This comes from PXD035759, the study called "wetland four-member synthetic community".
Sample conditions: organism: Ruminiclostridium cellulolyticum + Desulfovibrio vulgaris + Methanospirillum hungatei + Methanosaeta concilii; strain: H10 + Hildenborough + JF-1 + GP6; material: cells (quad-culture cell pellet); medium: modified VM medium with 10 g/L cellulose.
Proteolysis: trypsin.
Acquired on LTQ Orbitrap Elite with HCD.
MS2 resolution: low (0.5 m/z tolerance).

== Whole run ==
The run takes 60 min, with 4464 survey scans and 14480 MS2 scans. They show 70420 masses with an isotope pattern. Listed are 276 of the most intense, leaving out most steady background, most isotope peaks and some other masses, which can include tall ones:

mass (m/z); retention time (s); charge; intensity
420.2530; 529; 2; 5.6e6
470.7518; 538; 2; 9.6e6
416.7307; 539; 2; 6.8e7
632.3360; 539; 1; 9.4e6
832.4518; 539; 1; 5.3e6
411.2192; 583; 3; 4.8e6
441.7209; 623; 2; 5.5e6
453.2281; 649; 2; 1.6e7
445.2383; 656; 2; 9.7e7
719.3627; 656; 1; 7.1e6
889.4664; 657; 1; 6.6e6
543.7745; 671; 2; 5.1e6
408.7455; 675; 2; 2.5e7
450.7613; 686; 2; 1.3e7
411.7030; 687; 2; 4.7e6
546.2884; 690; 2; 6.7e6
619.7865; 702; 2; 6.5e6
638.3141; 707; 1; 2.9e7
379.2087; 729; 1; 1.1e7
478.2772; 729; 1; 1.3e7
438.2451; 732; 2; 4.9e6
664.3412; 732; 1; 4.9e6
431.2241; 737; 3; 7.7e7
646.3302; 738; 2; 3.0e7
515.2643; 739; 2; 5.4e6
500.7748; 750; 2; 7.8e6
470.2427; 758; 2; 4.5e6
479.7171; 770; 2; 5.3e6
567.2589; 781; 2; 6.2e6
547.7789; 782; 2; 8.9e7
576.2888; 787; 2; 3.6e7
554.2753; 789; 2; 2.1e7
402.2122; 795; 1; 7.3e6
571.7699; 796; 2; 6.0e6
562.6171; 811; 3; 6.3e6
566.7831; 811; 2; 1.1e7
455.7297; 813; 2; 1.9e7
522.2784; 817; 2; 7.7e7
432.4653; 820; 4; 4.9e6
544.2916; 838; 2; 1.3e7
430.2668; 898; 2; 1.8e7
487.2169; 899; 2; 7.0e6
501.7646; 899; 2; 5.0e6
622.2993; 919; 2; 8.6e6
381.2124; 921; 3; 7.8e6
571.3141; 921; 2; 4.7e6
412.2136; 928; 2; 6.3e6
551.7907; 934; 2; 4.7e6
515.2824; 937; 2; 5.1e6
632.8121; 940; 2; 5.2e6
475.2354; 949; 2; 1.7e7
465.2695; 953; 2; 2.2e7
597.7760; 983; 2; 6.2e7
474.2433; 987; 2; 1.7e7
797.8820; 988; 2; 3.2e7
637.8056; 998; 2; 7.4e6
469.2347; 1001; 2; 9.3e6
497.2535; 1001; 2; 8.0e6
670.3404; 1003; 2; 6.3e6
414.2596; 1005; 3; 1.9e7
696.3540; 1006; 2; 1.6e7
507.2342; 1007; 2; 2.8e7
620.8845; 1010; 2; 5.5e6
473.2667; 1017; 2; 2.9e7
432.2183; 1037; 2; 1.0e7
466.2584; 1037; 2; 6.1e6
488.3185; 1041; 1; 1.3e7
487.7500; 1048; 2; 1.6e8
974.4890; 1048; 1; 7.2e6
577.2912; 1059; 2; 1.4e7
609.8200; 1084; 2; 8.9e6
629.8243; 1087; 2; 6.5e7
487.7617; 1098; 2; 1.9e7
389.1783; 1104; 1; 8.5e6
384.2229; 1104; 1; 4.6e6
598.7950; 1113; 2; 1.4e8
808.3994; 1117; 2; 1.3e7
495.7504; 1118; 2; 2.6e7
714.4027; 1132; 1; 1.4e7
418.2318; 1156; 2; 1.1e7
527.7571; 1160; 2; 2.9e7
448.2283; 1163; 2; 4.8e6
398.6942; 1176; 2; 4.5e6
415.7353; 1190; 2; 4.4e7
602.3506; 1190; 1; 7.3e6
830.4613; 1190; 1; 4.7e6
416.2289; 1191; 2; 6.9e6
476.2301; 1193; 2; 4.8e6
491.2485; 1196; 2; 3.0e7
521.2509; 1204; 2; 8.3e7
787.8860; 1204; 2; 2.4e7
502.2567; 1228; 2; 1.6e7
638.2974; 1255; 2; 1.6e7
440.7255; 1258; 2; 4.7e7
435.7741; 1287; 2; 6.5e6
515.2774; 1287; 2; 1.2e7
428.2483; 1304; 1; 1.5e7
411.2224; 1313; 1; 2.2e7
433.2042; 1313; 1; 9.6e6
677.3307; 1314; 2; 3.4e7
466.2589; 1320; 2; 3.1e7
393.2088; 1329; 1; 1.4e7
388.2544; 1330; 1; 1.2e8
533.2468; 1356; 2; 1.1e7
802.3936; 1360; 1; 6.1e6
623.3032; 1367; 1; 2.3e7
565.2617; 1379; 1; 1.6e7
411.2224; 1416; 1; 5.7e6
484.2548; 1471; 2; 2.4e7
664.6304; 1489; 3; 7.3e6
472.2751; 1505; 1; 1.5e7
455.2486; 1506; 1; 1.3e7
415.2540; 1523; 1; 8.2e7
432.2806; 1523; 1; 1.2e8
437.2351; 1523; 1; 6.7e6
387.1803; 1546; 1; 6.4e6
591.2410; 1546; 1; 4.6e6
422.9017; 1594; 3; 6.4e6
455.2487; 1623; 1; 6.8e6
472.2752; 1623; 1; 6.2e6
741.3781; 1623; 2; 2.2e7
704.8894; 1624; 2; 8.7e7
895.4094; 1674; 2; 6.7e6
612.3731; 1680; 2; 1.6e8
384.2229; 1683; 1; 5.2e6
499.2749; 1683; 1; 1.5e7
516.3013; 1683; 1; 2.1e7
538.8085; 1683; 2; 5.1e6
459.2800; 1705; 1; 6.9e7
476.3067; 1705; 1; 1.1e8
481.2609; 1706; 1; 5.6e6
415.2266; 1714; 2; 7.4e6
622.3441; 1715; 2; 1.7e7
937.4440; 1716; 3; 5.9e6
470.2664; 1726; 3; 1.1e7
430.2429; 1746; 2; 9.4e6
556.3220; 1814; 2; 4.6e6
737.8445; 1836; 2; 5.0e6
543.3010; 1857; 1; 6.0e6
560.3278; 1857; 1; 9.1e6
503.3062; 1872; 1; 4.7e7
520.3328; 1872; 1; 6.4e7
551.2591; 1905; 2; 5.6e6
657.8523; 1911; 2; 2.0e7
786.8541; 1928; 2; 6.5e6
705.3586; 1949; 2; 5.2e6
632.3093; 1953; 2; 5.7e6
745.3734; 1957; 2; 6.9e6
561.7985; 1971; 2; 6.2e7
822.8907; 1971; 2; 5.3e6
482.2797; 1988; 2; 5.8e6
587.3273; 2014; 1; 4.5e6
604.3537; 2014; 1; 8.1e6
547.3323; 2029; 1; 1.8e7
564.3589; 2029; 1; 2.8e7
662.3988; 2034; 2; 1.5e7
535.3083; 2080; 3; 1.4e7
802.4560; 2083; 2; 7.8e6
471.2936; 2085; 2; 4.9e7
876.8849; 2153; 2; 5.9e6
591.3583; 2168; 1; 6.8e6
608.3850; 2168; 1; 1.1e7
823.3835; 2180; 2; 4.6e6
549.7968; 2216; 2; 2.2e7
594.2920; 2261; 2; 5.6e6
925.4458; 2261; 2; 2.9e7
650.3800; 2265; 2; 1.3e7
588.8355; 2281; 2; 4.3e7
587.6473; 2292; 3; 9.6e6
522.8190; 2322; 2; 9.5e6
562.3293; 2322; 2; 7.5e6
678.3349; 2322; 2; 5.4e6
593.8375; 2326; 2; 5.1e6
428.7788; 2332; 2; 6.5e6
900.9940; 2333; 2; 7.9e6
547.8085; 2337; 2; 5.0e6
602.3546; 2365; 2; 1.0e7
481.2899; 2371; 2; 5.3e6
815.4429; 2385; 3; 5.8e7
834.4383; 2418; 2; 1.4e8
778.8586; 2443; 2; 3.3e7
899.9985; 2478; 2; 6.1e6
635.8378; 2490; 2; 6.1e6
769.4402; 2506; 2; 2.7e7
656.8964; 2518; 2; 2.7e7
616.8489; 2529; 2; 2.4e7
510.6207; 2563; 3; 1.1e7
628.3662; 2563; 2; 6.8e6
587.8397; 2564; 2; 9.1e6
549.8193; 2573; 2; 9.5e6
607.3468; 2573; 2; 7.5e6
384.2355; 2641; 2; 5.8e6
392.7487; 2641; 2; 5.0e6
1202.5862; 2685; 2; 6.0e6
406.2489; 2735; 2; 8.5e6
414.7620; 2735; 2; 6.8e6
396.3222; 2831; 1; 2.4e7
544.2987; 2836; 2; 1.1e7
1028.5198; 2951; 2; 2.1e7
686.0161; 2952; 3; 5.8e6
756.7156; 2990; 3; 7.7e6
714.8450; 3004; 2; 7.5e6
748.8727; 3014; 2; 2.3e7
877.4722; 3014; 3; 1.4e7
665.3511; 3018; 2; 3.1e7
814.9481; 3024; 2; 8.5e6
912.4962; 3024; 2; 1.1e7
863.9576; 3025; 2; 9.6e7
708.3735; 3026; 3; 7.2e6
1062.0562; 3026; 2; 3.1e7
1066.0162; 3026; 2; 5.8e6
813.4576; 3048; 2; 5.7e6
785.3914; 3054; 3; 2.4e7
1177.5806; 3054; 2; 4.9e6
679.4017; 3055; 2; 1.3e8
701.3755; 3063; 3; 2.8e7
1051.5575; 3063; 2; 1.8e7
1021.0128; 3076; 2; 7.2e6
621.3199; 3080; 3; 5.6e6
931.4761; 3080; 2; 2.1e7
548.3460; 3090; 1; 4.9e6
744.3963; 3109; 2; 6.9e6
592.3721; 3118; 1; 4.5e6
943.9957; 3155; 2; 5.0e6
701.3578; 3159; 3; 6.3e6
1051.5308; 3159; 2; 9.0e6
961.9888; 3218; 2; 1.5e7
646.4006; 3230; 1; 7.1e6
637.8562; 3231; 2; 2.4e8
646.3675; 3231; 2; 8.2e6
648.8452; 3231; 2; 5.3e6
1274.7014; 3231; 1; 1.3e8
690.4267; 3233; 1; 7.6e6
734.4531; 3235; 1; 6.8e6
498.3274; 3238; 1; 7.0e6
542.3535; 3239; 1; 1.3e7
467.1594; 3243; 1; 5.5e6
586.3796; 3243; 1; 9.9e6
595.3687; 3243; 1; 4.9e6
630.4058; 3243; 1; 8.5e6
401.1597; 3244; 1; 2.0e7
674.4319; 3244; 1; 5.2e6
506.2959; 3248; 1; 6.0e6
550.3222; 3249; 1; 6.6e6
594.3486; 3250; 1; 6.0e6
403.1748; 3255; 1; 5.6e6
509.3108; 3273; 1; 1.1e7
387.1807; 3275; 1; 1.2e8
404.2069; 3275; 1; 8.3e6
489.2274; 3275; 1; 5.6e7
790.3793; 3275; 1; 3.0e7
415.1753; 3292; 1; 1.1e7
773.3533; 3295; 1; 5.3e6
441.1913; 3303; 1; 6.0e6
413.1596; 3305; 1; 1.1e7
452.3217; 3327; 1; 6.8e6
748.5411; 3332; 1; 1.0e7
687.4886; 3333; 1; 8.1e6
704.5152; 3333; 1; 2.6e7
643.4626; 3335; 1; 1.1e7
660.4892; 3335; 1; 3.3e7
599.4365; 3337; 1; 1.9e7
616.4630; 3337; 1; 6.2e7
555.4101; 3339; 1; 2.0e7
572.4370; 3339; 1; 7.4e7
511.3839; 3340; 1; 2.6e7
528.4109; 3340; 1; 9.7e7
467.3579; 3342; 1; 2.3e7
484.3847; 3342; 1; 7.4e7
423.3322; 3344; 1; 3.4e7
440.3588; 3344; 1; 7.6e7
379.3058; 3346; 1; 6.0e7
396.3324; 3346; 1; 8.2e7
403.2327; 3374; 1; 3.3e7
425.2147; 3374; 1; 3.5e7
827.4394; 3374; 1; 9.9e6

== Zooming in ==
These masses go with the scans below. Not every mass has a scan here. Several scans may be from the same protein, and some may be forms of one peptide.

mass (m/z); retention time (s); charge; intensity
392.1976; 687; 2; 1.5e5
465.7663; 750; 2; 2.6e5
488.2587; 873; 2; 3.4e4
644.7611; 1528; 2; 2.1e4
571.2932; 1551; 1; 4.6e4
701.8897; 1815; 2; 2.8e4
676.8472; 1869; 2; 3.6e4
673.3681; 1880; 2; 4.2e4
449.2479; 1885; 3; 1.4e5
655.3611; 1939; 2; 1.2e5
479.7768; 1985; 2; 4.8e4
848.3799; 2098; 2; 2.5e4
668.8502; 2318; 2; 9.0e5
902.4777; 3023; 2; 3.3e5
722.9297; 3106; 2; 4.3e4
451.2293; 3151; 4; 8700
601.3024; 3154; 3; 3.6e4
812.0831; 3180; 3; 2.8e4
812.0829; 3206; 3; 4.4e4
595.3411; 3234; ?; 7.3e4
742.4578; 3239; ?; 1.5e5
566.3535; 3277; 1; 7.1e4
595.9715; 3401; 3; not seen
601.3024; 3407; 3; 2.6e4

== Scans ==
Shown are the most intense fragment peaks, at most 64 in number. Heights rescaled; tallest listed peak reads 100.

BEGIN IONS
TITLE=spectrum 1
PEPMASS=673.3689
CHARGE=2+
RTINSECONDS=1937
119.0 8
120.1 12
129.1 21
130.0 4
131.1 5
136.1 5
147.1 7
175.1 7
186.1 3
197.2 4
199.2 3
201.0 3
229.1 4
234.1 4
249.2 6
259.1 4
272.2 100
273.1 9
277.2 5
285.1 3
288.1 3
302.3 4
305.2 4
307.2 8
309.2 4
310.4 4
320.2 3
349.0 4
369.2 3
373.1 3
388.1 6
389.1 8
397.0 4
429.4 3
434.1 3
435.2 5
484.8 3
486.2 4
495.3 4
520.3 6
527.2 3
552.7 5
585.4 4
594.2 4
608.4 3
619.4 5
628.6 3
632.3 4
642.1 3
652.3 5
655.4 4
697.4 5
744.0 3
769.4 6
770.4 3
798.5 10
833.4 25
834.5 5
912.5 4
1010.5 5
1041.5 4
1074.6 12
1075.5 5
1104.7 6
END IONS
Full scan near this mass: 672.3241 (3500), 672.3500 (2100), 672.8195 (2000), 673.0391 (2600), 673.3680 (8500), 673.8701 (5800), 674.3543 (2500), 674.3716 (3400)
Sequences that fit:
1) KLPGAM(ox)FVVDPR (0.90)
Protein: Small ribosomal subunit protein uS2 (rpsB, B8I6D2)
Peak annotations:
F immonium	120.1
y_1	175.1
y_2	272.2
y_3-18	369.2
y_4	486.2
y_5	585.4
b_10	1074.6
b_10 13C	1075.5
y_10	1104.7

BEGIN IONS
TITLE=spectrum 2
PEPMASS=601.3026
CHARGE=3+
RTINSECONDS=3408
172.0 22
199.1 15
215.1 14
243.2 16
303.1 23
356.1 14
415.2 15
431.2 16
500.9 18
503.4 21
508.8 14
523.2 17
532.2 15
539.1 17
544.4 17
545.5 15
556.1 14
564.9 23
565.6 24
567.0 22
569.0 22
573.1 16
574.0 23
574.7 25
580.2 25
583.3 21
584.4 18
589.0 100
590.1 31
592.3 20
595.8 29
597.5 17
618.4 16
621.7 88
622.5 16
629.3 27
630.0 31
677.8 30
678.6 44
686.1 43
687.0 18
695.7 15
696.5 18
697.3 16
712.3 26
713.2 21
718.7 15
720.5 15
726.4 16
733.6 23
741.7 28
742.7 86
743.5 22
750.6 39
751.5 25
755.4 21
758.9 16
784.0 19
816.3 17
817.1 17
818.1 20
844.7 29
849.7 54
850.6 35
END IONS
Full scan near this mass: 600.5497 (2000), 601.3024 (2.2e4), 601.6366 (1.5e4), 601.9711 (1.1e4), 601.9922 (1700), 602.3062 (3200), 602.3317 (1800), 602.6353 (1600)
Sequences that fit:
1) NGMEIIELM(ox)HDISRK (0.85)
2) NGM(ox)EIIELMHDISRK (0.15)
Protein: ABC transporter related (Ccel_0855, B8I8J4)
Peak annotations for the first candidate:
b_2	172.0
y_2 or b_3	303.1
y_4	503.4
y_9^2+	573.1
y_5	618.4
y_10^2+	629.3
y_11^2+	686.1
y_12^2+ or b_13^2+	750.6
y_6	755.4
y_14^2+	844.7

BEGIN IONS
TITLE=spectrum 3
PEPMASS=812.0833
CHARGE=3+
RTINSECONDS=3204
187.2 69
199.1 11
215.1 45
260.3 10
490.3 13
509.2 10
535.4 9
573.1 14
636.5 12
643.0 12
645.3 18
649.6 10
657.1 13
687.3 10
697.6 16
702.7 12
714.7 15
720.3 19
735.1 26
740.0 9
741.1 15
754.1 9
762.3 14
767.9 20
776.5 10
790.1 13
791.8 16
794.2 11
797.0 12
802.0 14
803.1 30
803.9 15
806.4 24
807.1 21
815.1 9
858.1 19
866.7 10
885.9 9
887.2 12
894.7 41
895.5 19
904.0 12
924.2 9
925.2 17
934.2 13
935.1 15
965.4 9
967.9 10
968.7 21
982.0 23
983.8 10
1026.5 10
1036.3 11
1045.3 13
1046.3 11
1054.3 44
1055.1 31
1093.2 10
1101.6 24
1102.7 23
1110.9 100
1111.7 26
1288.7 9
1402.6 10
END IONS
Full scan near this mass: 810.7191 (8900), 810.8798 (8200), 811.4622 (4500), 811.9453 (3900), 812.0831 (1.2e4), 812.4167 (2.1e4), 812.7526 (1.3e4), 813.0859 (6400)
Sequences that fit:
1) TILGDFGQSLNPNHLHSLDDLK (0.90)
Protein: UvrD-like helicase ATP-binding domain-containing protein (Ccel_1050, B8I9F0)
Peak annotations:
a_2	187.2
b_2	215.1
y_2	260.3
y_4	490.3
y_11^2+	645.3
y_14^2+	802.0
parent-18^3+	806.4
y_16^2+	894.7
y_17^2+	967.9
y_19^2+	1054.3
y_20^2+	1110.9
y_11	1288.7
y_12	1402.6

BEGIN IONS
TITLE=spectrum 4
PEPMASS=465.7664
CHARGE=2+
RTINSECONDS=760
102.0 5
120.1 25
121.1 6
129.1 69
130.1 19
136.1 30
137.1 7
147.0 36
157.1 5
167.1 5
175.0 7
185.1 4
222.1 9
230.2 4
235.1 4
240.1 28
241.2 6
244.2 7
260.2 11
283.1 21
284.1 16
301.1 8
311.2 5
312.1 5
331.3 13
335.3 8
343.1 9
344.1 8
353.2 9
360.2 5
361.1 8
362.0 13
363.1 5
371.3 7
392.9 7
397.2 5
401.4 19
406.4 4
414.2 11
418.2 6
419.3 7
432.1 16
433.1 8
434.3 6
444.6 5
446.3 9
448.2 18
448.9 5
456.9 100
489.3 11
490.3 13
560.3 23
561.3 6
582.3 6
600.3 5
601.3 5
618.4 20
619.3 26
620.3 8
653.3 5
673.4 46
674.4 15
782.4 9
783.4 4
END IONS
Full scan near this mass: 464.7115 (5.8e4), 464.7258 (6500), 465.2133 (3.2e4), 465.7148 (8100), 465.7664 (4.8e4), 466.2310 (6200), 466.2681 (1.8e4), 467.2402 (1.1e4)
Sequences that fit:
1) EKLNDALK (0.99)
Protein: UvrD-like helicase ATP-binding domain-containing protein (Ccel_1050, B8I9F0)
Peak annotations:
a_1	102.0
y_1-18	129.1
y_1	147.0
a_2	230.2
b_2-18	240.1
y_2	260.2
y_3	331.3
a_3	343.1
b_3-18	353.2
b_3	371.3
y_7^2+	401.4
y_4	446.3
parent-18^2+	456.9
y_5	560.3
y_5 13C	561.3
b_5-18	582.3
b_5	600.3
b_6-18	653.3
y_6	673.4
y_6 13C	674.4

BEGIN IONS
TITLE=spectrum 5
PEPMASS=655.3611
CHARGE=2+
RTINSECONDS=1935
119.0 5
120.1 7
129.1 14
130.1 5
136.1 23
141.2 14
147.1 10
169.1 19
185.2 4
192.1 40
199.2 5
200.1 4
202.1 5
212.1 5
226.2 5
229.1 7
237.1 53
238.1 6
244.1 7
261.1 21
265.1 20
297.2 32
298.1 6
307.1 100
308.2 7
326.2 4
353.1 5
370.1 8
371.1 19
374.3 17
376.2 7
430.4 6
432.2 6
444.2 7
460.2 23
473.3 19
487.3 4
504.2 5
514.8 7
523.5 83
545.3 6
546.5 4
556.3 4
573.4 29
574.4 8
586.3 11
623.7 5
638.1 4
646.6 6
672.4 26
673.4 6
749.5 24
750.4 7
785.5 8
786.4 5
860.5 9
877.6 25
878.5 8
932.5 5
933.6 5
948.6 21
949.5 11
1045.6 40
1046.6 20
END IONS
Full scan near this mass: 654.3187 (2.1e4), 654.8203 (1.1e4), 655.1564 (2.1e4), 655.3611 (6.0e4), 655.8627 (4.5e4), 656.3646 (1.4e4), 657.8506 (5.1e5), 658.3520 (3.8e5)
Sequences that fit:
1) YTPAQYIVINK (0.99)
Protein: UvrD-like helicase ATP-binding domain-containing protein (Ccel_1050, B8I9F0)
Peak annotations:
y_1-18	129.1
y_1	147.1
a_2	237.1
y_2-17	244.1
y_2	261.1
b_2	265.1
y_3	374.3
y_4	473.3
y_9^2+	523.5
y_5	586.3
y_6	749.5
y_6 13C	750.4
y_7-17	860.5
y_7	877.6
y_7 13C	878.5
y_8	948.6
y_8 13C	949.5
y_9	1045.6
y_9 13C	1046.6

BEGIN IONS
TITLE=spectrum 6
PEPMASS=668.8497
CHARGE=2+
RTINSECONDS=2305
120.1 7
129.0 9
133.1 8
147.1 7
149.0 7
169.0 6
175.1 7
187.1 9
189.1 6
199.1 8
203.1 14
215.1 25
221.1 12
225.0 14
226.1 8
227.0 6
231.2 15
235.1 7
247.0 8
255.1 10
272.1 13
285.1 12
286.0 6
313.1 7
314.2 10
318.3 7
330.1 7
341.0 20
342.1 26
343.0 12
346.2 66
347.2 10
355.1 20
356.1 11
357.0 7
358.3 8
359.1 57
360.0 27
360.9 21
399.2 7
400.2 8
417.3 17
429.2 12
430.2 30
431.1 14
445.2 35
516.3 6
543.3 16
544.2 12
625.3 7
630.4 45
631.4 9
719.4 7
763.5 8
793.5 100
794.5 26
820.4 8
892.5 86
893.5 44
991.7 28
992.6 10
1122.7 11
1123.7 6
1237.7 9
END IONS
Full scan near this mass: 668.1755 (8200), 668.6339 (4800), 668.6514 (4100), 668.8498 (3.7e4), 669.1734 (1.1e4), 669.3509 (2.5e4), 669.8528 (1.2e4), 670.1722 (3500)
Sequences that fit:
1) VDMVVYSLASPR (0.99)
Protein: Trans-2-enoyl-CoA reductase [NADH] (fabV, B8I4V6)
Peak annotations:
y_1	175.1
a_2	187.1
b_2	215.1
y_2-17	255.1
y_2	272.1
a_3	318.3
b_3	346.2
y_3	359.1
a_4	417.3
y_4	430.2
b_4	445.2
a_5	516.3
y_5	543.3
y_6	630.4
y_6 13C	631.4
y_7	793.5
y_7 13C	794.5
y_8	892.5
y_8 13C	893.5
y_10	1122.7
y_10 13C	1123.7
y_11	1237.7

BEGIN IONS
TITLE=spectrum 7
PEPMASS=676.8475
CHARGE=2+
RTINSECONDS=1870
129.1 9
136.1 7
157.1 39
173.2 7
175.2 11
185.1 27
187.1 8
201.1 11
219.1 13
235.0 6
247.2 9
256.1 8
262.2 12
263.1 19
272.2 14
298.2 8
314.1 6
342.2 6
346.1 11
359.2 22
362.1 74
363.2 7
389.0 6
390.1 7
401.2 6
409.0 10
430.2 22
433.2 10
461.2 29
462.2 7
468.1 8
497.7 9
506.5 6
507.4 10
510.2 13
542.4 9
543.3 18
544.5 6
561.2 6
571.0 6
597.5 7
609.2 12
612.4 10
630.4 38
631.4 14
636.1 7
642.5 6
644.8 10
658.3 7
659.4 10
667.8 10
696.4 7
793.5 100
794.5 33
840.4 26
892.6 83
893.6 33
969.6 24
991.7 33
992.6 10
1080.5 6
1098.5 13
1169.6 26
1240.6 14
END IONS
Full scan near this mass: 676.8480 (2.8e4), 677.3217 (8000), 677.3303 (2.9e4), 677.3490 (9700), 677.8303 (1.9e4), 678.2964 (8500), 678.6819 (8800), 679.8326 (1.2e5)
Relative to scan 6, the neutral mass is about 16.00 Da heavier. Shared peaks include scan 6's y_1, y_2, y_3, y_4, y_5, y_6, y_7 and y_8. Shifted by that mass: that scan's b_3 to 362.1, b_4 to 461.2.
Sequences that fit:
1) VDM(ox)VVYSLASPR (0.99)
Protein: Trans-2-enoyl-CoA reductase [NADH] (fabV, B8I4V6)
Peak annotations:
Y immonium	136.1
y_1-18	157.1
y_1	175.2
a_2	187.1
y_2	272.2
y_3-17	342.2
y_3	359.2
b_3	362.1
b_3 13C	363.2
y_4	430.2
a_4	433.2
b_4	461.2
b_4 13C	462.2
y_5	543.3
y_5 13C	544.5
y_6-18	612.4
y_6	630.4
y_6 13C	631.4
parent-18^2+	667.8
y_7	793.5
y_7 13C	794.5
y_8	892.6
y_8 13C	893.6
y_9	991.7
y_9 13C	992.6

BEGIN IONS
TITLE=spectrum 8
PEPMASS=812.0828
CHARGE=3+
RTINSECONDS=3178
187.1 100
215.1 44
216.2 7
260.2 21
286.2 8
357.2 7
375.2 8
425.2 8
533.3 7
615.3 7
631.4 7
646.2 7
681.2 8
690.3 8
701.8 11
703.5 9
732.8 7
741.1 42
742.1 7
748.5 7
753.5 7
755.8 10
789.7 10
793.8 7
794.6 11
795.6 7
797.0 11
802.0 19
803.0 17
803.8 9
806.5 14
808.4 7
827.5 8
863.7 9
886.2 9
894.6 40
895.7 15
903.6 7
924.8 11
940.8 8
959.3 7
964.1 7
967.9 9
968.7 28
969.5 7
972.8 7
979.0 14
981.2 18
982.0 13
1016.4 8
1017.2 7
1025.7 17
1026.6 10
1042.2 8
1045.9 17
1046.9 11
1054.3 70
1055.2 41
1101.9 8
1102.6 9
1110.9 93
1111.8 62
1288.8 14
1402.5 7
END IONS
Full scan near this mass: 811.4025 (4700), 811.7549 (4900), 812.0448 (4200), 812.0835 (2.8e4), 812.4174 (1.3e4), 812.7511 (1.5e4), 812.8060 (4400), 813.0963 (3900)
Same precursor as scan 3 and at about the same time. Recurring here: scan 3's y_2, y_11, y_12, y_14^2+, y_16^2+, y_17^2+, y_19^2+ and y_20^2+.
Sequences that fit:
1) TILGDFGQSLNPNHLHSLDDLK (0.99)
Protein: UvrD-like helicase ATP-binding domain-containing protein (Ccel_1050, B8I9F0)
Peak annotations:
a_2	187.1
b_2	215.1
y_2	260.2
y_3	375.2
y_6	690.3
y_12^2+	701.8
y_20^3+	741.1
y_14^2+	802.0
parent-18^3+	806.5
y_7	827.5
y_16^2+	894.6
b_18-18^2+	964.1
y_17^2+	967.9
y_18^2+	1025.7
y_19^2+	1054.3
y_20^2+	1110.9
y_11	1288.8
y_12	1402.5

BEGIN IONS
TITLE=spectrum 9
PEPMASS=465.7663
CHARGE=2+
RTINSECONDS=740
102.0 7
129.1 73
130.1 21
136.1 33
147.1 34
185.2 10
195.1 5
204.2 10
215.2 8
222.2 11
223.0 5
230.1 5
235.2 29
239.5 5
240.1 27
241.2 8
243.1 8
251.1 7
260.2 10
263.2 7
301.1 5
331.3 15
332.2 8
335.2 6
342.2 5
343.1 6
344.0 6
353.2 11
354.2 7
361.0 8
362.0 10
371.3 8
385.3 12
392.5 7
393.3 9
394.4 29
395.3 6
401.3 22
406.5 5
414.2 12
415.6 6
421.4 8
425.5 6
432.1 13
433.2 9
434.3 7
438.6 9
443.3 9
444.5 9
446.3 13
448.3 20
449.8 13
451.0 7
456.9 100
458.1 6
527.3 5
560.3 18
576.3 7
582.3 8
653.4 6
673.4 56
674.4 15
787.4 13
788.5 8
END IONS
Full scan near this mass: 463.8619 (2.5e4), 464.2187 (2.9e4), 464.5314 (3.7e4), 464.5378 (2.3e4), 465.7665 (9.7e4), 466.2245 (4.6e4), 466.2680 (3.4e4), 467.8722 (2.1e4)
Same precursor as scan 4 and at about the same time. The peaks in common include scan 4's b_3, y_1, y_2, y_3, y_4, y_5, y_6 and y_7^2+.
Sequences that fit:
1) EKLNDALK (0.99)
Protein: UvrD-like helicase ATP-binding domain-containing protein (Ccel_1050, B8I9F0)
Peak annotations:
a_1	102.0
y_1-18	129.1
y_1	147.1
a_2	230.1
b_2-18	240.1
y_2-17 or b_4^2+	243.1
y_2	260.2
y_3	331.3
b_3-18	353.2
b_3	371.3
y_7^2+	401.3
y_4	446.3
parent-18^2+	456.9
y_5	560.3
b_5-18	582.3
b_6-18	653.4
y_6	673.4
y_6 13C	674.4

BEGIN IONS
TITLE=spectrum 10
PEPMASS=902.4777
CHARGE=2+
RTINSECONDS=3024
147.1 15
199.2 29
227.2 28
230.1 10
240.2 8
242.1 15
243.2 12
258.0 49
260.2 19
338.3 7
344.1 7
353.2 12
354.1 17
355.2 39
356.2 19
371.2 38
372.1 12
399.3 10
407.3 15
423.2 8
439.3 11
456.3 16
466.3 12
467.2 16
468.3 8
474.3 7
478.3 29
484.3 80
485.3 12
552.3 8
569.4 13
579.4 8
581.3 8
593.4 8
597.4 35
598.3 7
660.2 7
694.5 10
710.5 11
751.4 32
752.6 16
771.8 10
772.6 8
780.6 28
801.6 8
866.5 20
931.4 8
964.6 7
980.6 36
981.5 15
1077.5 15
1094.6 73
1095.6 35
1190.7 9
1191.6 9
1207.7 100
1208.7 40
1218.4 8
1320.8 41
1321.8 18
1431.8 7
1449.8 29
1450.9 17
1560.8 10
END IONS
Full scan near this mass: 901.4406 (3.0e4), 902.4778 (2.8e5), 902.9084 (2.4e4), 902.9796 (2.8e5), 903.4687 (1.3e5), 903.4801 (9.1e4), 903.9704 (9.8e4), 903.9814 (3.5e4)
Sequences that fit:
1) LLQEILNNDGTDAFLK (0.99)
Protein: Shikimate kinase (aroK, B8I5U0)
Peak annotations:
y_1	147.1
a_2	199.2
b_2	227.2
y_2	260.2
b_3-17	338.3
b_3	355.2
y_3	407.3
a_4	456.3
b_4-18	466.3
b_4-17	467.2
y_4	478.3
b_4	484.3
b_4 13C	485.3
a_5	569.4
b_5-18	579.4
y_5	593.4
b_5	597.4
b_5 13C	598.3
y_6	694.5
b_6	710.5
y_7	751.4
y_7 13C	752.6
y_14-18^2+	780.6
y_8	866.5
y_9	980.6
y_9 13C	981.5
y_10-17	1077.5
y_10	1094.6
y_10 13C	1095.6
y_11-17	1190.7
y_11-17 13C	1191.6
y_11	1207.7
y_11 13C	1208.7
y_12	1320.8
y_12 13C	1321.8
y_13-18	1431.8
y_13	1449.8
y_13 13C	1450.9
y_14-17	1560.8

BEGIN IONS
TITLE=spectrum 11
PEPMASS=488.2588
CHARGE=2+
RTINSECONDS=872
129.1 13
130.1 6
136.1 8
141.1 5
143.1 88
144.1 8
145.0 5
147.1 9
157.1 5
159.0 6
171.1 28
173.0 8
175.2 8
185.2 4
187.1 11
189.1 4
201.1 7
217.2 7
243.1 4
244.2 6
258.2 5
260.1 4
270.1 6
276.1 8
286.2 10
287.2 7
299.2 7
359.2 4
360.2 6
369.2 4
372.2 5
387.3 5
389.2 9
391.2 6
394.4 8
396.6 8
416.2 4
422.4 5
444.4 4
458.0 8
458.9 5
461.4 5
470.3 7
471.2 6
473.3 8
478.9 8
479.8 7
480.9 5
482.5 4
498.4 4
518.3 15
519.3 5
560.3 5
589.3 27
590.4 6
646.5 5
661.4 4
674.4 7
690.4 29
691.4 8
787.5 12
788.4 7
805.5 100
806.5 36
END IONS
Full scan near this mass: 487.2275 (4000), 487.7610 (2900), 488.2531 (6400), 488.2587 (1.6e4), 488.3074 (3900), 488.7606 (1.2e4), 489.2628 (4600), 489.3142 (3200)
Sequences that fit:
1) AVDTAEITR (0.99)
Protein: DNA/RNA-binding protein Alba (albA, F4BXV4, Methanothrix soehngenii)
Peak annotations:
a_2	143.1
b_2	171.1
y_1	175.2
y_2	276.1
b_3	286.2
a_4	359.2
b_4-18	369.2
b_4	387.3
y_3	389.2
y_4	518.3
y_4 13C	519.3
y_5	589.3
y_5 13C	590.4
y_6	690.4
y_6 13C	691.4
y_7-18	787.5
y_7	805.5
y_7 13C	806.5

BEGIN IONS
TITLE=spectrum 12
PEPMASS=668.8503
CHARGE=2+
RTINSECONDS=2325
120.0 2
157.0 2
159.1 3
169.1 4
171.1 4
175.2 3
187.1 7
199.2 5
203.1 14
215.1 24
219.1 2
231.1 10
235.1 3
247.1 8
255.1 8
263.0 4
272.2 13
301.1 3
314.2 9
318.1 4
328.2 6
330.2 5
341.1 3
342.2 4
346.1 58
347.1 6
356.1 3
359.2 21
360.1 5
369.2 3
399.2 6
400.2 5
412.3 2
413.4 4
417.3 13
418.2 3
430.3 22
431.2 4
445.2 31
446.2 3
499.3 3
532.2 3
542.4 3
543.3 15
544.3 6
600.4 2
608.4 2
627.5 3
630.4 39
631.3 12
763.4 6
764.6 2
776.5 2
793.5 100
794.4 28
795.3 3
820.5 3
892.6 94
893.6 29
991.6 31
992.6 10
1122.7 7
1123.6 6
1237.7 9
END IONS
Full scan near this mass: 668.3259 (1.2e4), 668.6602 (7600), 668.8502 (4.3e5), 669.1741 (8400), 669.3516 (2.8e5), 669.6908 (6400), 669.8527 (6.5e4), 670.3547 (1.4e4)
Same precursor as scan 6 and at about the same time. Recurring here: scan 6's y_3, y_4, y_5, y_6, y_7, y_8, y_10 and y_11.
Sequences that fit:
1) VDMVVYSLASPR (0.99)
Protein: Trans-2-enoyl-CoA reductase [NADH] (fabV, B8I4V6)
Peak annotations:
y_1	175.2
a_2	187.1
b_2	215.1
y_2-17	255.1
y_2	272.2
a_3	318.1
b_3-18	328.2
y_3-18	341.1
y_3-17	342.2
b_3	346.1
y_3	359.2
y_3 13C	360.1
y_4-18	412.3
a_4	417.3
y_4	430.3
y_4 13C	431.2
b_4	445.2
b_4 13C	446.2
y_5	543.3
b_5	544.3
y_6	630.4
y_6 13C	631.3
y_7	793.5
b_7	794.4
b_7 13C	795.3
y_8	892.6
y_8 13C	893.6
y_9	991.6
y_9 13C	992.6
y_10	1122.7
y_10 13C	1123.6
y_11	1237.7

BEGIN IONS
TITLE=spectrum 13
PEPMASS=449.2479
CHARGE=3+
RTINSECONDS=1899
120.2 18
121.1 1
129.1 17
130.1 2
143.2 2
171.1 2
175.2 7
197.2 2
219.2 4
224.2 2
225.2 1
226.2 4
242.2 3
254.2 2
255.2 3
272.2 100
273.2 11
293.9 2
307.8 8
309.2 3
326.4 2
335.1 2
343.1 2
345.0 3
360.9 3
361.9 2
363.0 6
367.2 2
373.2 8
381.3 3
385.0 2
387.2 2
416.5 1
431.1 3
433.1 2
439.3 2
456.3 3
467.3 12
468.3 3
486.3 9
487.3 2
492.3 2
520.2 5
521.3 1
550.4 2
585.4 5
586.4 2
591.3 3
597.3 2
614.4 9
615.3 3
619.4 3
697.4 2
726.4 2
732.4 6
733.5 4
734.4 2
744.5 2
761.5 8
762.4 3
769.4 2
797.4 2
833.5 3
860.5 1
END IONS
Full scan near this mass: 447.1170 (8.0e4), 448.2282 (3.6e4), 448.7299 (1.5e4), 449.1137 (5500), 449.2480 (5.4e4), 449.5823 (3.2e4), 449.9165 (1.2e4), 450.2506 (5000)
The same neutral mass as scan 1, at another charge. The peaks in common include scan 1's y_1, y_2, y_4 and y_5.
Sequences that fit:
1) KLPGAM(ox)FVVDPR (0.99)
Protein: Small ribosomal subunit protein uS2 (rpsB, B8I6D2)
Peak annotations:
F immonium	120.2
y_1	175.2
b_2	242.2
y_2-17	255.2
y_2	272.2
b_6^2+	307.8
b_7^2+	381.3
b_5	467.3
y_4	486.3
y_4 13C	487.3
y_5	585.4
b_6	614.4
b_6 13C	615.3
y_6	732.4
b_7	761.5
b_7 13C	762.4
b_8	860.5

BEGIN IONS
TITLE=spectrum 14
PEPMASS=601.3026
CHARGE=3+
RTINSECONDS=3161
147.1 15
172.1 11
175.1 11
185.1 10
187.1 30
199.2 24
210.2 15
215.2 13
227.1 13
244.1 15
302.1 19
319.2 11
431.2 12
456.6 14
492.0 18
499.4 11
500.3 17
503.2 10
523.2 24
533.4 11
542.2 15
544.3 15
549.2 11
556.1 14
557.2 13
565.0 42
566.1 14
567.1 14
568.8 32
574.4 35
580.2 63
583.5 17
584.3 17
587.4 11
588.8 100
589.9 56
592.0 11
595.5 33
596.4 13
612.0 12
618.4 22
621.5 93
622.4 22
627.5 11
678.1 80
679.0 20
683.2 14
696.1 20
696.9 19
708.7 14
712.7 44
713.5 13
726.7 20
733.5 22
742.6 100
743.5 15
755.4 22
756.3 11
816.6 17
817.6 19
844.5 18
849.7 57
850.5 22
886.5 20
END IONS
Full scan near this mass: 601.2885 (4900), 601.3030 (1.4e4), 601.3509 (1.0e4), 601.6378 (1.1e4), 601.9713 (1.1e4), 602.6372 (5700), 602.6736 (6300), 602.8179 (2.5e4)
Same precursor as scan 2, but 4 min earlier. A modification may sit on another residue here, which would move the fragments between the two sites. Shared peaks include scan 2's b_2, y_4, y_5, y_6 and y_14^2+.
Sequences that fit:
1) NGM(ox)EIIELMHDISRK (0.99)
Protein: ABC transporter related (Ccel_0855, B8I8J4)
Peak annotations:
y_1	147.1
b_2	172.1
b_3-17	302.1
b_3	319.2
y_8^2+	500.3
y_4	503.2
y_9^2+	565.0
parent-18^3+	595.5
y_5	618.4
y_10^2+	621.5
y_11^2+	678.1
y_12^2+	742.6
y_6	755.4
y_6 13C	756.3
y_14^2+	844.5
y_7	886.5

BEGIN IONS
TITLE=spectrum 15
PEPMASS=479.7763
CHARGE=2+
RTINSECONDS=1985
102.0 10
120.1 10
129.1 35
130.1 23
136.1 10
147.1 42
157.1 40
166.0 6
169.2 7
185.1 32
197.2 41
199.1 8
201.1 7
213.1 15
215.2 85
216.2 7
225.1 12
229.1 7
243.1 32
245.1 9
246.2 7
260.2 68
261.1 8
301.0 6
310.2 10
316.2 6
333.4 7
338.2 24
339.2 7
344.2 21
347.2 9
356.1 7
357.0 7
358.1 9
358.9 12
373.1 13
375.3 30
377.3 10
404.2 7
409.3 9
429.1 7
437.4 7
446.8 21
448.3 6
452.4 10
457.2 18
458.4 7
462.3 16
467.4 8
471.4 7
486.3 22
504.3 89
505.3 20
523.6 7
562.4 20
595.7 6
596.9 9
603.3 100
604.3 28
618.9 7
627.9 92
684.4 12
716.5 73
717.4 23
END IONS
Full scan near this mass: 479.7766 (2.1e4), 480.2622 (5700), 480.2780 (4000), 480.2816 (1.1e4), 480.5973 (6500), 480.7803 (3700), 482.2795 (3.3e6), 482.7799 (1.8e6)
Sequences that fit:
1) EDVELLIK (0.80)
Protein: ABC transporter related (Ccel_0343, B8I5R2), if the peptide is right
Peak annotations:
a_1	102.0
y_1-18	129.1
y_1	147.1
b_2	245.1
y_2	260.2
a_3	316.2
b_3	344.2
y_3	373.1
y_4	486.3

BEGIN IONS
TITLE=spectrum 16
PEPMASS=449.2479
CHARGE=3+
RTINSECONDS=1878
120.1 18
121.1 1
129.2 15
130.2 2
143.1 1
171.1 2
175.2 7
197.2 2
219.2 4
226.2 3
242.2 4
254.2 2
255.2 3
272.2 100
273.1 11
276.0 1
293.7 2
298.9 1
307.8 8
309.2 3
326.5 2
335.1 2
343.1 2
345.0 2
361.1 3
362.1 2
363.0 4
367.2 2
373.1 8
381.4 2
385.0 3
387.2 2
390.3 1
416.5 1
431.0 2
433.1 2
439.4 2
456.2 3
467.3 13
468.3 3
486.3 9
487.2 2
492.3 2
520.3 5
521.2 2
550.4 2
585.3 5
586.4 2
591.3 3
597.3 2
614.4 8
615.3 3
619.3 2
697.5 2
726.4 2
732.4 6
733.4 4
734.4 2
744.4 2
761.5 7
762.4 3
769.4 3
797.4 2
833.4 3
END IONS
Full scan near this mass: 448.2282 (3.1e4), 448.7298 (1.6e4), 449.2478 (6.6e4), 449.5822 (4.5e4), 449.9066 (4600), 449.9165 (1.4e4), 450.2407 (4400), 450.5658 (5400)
Same precursor as scan 13 and at about the same time. Recurring here: scan 13's b_6^2+, b_7, b_7^2+, y_1, y_2, y_4, y_5 and y_6.
Sequences that fit:
1) KLPGAM(ox)FVVDPR (0.99)
Protein: Small ribosomal subunit protein uS2 (rpsB, B8I6D2)
Peak annotations:
F immonium	120.1
y_1	175.2
b_2	242.2
y_2-17	255.2
y_2	272.2
b_6^2+	307.8
b_7^2+	381.4
b_5	467.3
y_4	486.3
y_4 13C	487.2
y_5	585.3
y_5 13C	586.4
b_6-17	597.3
b_6	614.4
b_6 13C	615.3
y_6	732.4
b_7	761.5
b_7 13C	762.4

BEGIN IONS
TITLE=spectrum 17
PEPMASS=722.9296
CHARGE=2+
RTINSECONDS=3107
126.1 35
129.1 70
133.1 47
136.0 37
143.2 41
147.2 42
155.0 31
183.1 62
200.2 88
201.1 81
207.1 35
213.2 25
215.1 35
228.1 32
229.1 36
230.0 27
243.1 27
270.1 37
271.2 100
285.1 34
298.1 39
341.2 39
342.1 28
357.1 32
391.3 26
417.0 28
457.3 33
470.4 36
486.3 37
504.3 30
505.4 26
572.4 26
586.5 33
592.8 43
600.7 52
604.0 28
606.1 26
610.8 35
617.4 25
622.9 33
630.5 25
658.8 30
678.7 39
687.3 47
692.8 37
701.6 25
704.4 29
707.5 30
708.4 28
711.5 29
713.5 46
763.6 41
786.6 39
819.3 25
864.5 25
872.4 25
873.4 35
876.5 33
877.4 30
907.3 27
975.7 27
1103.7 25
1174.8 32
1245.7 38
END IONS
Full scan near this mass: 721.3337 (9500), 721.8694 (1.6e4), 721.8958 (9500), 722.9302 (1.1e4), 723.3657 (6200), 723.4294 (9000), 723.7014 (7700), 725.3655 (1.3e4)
Sequences that fit:
1) AQAAQVLYNLLLK (0.99)
Protein: S-layer domain protein (Ccel_3019, B8I8X9)
Peak annotations:
y_1-18	129.1
Y immonium	136.0
y_1	147.2
b_2-17	183.1
b_2	200.2
a_3 or y_2-17	243.1
b_3	271.2
b_5	470.4
y_4	486.3
y_6	763.6
y_7	876.5
y_8	975.7
y_9	1103.7
y_10	1174.8
y_11	1245.7

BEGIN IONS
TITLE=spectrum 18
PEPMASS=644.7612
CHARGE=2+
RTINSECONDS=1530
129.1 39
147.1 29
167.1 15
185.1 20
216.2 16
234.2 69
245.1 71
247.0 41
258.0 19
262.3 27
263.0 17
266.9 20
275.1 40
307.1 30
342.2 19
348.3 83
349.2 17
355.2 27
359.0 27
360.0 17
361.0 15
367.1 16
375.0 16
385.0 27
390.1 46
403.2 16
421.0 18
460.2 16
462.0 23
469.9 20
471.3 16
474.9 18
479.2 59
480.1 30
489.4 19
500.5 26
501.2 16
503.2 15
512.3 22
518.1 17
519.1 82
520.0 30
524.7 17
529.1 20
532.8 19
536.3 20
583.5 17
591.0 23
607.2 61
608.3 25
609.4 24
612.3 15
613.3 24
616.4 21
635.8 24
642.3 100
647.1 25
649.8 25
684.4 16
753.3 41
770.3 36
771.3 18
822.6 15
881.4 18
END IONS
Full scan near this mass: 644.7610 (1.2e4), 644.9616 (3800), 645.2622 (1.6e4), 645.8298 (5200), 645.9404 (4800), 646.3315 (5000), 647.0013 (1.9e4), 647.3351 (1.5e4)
Sequences that fit:
1) (pyro)-QYDEQYMNSK (0.99)
Protein: UvrD-like helicase ATP-binding domain-containing protein (Ccel_1050, B8I9F0)
Peak annotations:
y_1-18	129.1
y_1	147.1
y_2	234.2
a_2	247.0
b_2-17	258.0
b_2	275.1
y_3	348.3
b_3	390.1
y_4	479.2
b_4-18	501.2
b_4	519.1
b_4 13C	520.0
parent-18^2+	635.8
y_5	642.3
b_5	647.1
y_6	770.3
y_6 13C	771.3
y_7-18	881.4

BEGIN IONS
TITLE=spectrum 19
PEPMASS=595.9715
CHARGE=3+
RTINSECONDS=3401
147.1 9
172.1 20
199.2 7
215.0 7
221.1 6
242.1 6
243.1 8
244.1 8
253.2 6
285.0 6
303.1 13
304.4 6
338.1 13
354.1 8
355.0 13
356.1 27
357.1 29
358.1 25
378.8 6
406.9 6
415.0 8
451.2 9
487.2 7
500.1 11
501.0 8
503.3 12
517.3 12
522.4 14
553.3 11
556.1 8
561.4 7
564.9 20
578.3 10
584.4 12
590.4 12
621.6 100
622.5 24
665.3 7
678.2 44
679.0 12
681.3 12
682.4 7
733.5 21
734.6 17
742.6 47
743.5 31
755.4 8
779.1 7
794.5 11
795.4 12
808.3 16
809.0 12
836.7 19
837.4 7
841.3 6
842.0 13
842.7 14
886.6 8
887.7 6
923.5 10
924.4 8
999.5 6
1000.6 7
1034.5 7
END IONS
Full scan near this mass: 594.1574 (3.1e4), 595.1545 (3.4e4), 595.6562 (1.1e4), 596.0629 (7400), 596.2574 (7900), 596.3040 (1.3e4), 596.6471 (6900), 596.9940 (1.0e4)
Compared with scan 2, the neutral mass is about 15.99 Da lighter. Shared peaks include that scan's b_2, y_4 and y_6. Moved by the same mass, divided by the ion's charge: scan 2's y_9^2+ to 564.9, y_10^2+ to 621.6, y_11^2+ to 678.2, y_14^2+ to 836.7.
Sequences that fit:
1) NGMEIIELMHDISRK (0.99)
Protein: ABC transporter related (Ccel_0855, B8I8J4)
Peak annotations:
y_1	147.1
b_2	172.1
y_2 or b_3	303.1
y_8^2+	500.1
y_4	503.3
y_9^2+	564.9
y_10^2+	621.6
y_11^2+	678.2
b_13-18^2+ or y_12-18^2+	733.5
y_12^2+ or b_13^2+	742.6
y_6	755.4
y_13^2+	808.3
y_14^2+	836.7
y_7	886.6
y_8	999.5

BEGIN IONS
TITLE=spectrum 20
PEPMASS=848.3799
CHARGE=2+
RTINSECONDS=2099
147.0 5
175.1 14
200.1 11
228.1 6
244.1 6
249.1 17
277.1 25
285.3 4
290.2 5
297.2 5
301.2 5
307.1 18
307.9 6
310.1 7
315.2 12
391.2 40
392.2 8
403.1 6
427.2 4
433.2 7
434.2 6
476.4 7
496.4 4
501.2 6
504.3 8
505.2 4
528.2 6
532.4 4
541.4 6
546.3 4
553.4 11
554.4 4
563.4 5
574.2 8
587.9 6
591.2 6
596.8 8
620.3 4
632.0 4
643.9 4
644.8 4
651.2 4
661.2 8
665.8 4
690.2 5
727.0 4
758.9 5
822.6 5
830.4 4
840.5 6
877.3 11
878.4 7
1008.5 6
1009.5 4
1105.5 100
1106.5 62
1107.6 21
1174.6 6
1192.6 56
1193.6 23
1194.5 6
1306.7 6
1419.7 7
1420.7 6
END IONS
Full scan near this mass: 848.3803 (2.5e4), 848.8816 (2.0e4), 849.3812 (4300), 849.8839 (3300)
Sequences that fit:
1) FENLSPMSEEEIDR (0.99)
Protein: Glycoside hydrolase family 3 domain protein (Ccel_1139, B8HZZ6)
Peak annotations:
y_1	175.1
a_2	249.1
b_2	277.1
y_2	290.2
b_3	391.2
b_3 13C	392.2
y_3	403.1
a_4	476.4
b_4	504.3
y_4	532.4
y_9^2+	553.4
a_5	563.4
b_5-17	574.2
b_5	591.2
y_10^2+	596.8
y_5	661.2
y_7	877.3
y_8	1008.5
y_8 13C	1009.5
y_9	1105.5
y_9 13C	1106.5
y_10-18	1174.6
y_10	1192.6
y_10 13C	1193.6
y_12	1419.7
y_12 13C	1420.7

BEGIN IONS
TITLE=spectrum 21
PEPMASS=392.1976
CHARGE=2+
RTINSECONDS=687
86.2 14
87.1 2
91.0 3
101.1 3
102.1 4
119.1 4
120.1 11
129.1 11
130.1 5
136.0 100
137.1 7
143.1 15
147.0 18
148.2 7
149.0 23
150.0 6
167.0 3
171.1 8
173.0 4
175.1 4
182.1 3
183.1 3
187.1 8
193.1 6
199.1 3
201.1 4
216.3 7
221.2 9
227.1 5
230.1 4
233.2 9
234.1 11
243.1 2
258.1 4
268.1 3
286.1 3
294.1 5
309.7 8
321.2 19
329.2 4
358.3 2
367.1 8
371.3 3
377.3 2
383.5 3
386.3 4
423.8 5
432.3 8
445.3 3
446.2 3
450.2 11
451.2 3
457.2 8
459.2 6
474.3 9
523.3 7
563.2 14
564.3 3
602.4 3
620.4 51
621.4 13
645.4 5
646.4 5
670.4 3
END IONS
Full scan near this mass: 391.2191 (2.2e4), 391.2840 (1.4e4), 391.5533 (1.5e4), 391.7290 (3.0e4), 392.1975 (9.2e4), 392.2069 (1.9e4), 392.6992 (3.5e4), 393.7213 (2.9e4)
Sequences that fit:
1) YGLESSK (0.99)
Protein: Uncharacterized protein (Ccel_1291, B8I0S2)
Peak annotations:
L/I immonium	86.2
y_1-18	129.1
y_1	147.0
a_2	193.1
b_2	221.2
y_2	234.1
y_3	321.2
y_4-18	432.3
b_4-18	445.3
y_4	450.2
y_4 13C	451.2
y_5	563.2
y_5 13C	564.3
y_6-18	602.4
y_6	620.4
y_6 13C	621.4

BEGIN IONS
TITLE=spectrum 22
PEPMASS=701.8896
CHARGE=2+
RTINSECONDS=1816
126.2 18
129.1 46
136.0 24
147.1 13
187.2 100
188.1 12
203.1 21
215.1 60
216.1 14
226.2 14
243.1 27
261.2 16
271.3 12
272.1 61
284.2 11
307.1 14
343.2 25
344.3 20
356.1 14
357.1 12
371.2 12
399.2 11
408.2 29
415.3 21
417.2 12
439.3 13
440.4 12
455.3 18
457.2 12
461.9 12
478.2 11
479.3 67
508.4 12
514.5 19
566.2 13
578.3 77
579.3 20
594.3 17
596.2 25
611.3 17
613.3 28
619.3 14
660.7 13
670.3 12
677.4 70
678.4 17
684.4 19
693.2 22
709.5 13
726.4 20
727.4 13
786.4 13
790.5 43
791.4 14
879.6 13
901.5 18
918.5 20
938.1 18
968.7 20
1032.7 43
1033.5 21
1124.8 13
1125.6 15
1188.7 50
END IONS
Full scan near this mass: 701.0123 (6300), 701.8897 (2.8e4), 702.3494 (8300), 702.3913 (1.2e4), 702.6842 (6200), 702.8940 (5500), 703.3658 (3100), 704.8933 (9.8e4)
Sequences that fit:
1) TLGVNQLVVAM(ox)NK (0.99)
Protein: Elongation factor 1-alpha (tuf, F4BU75, Methanothrix soehngenii)
Peak annotations:
y_1-18	129.1
y_1	147.1
a_2	187.2
b_2	215.1
y_2-18	243.1
y_2	261.2
b_3	272.1
a_4	343.2
b_4	371.2
y_3	408.2
y_4	479.3
y_5	578.3
y_5 13C	579.3
b_6-17	596.2
b_6	613.3
y_6	677.4
y_6 13C	678.4
b_7	726.4
y_7	790.5
y_7 13C	791.4
y_8-17	901.5
y_8	918.5
y_9	1032.7
y_9 13C	1033.5
b_11-17	1125.6
y_11	1188.7

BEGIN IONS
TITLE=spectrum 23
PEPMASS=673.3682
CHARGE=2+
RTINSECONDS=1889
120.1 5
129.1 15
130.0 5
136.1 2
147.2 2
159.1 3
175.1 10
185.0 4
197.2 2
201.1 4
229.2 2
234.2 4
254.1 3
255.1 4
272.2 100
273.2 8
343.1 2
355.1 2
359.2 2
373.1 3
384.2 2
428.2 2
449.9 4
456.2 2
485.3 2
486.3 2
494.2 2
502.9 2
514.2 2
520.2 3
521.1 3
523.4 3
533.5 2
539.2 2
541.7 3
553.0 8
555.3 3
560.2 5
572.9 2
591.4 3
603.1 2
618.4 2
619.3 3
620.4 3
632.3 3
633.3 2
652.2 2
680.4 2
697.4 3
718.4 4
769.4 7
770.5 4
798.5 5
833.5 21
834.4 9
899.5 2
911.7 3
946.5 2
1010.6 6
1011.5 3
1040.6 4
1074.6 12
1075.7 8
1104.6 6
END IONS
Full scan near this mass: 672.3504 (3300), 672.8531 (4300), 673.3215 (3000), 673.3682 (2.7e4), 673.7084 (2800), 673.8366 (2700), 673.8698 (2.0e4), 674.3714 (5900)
The same neutral mass as scan 13, in a different charge state and at about the same time. The peaks in common include that scan's y_1, y_2 and y_4.
Sequences that fit:
1) KLPGAM(ox)FVVDPR (0.90)
Protein: Small ribosomal subunit protein uS2 (rpsB, B8I6D2)
Peak annotations:
F immonium	120.1
y_1	175.1
y_2-18	254.1
y_2-17	255.1
y_2	272.2
y_4	486.3
b_10	1074.6
b_10 13C	1075.7
y_10	1104.6

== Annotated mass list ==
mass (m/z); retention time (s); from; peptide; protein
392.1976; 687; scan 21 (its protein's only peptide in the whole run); YGLESSK; Uncharacterized protein (B8I0S2) (rests on one peptide)
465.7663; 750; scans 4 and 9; EKLNDALK; UvrD-like helicase ATP-binding domain-containing protein (B8I9F0)
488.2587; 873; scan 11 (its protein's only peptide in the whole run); AVDTAEITR; albA (rests on one peptide)
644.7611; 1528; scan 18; (pyro)-QYDEQYMNSK; UvrD-like helicase ATP-binding domain-containing protein (B8I9F0)
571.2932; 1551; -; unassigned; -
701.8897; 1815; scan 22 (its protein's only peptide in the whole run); TLGVNQLVVAM(ox)NK; tuf (rests on one peptide)
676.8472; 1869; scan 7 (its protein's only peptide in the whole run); VDM(ox)VVYSLASPR; fabV (rests on one peptide)
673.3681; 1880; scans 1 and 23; KLPGAM(ox)FVVDPR; rpsB
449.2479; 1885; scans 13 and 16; KLPGAM(ox)FVVDPR; rpsB
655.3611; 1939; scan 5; YTPAQYIVINK; UvrD-like helicase ATP-binding domain-containing protein (B8I9F0)
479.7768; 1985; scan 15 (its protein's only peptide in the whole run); EDVELLIK (uncertain); ABC transporter related (B8I5R2), if the peptide is right (rests on one peptide)
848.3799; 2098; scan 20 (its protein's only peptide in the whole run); FENLSPMSEEEIDR; Glycoside hydrolase family 3 domain protein (B8HZZ6) (rests on one peptide)
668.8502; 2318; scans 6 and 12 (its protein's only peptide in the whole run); VDMVVYSLASPR; fabV (rests on one peptide)
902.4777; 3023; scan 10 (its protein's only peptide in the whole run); LLQEILNNDGTDAFLK; aroK (rests on one peptide)
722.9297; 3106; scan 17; AQAAQVLYNLLLK; S-layer domain protein (B8I8X9)
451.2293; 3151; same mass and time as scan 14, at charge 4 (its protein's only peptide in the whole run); NGM(ox)EIIELMHDISRK; ABC transporter related (B8I8J4) (rests on one peptide)
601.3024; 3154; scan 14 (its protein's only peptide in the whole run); NGM(ox)EIIELMHDISRK; ABC transporter related (B8I8J4) (rests on one peptide)
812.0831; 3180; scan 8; TILGDFGQSLNPNHLHSLDDLK; UvrD-like helicase ATP-binding domain-containing protein (B8I9F0)
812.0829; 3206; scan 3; TILGDFGQSLNPNHLHSLDDLK; UvrD-like helicase ATP-binding domain-containing protein (B8I9F0)
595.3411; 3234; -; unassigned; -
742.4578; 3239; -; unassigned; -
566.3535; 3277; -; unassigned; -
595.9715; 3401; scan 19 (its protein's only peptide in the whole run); NGMEIIELMHDISRK; ABC transporter related (B8I8J4) (rests on one peptide)
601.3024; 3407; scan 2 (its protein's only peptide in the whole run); NGMEIIELM(ox)HDISRK (site uncertain); ABC transporter related (B8I8J4) (rests on one peptide)

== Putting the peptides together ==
- Scans 3, 4, 5, 8, 9 and 18: 4 peptides of UvrD-like helicase ATP-binding domain-containing protein (Ccel_1050, B8I9F0). These scans cover residues 39-46, 54-63, 492-502 and 509-530 of its 702 residues.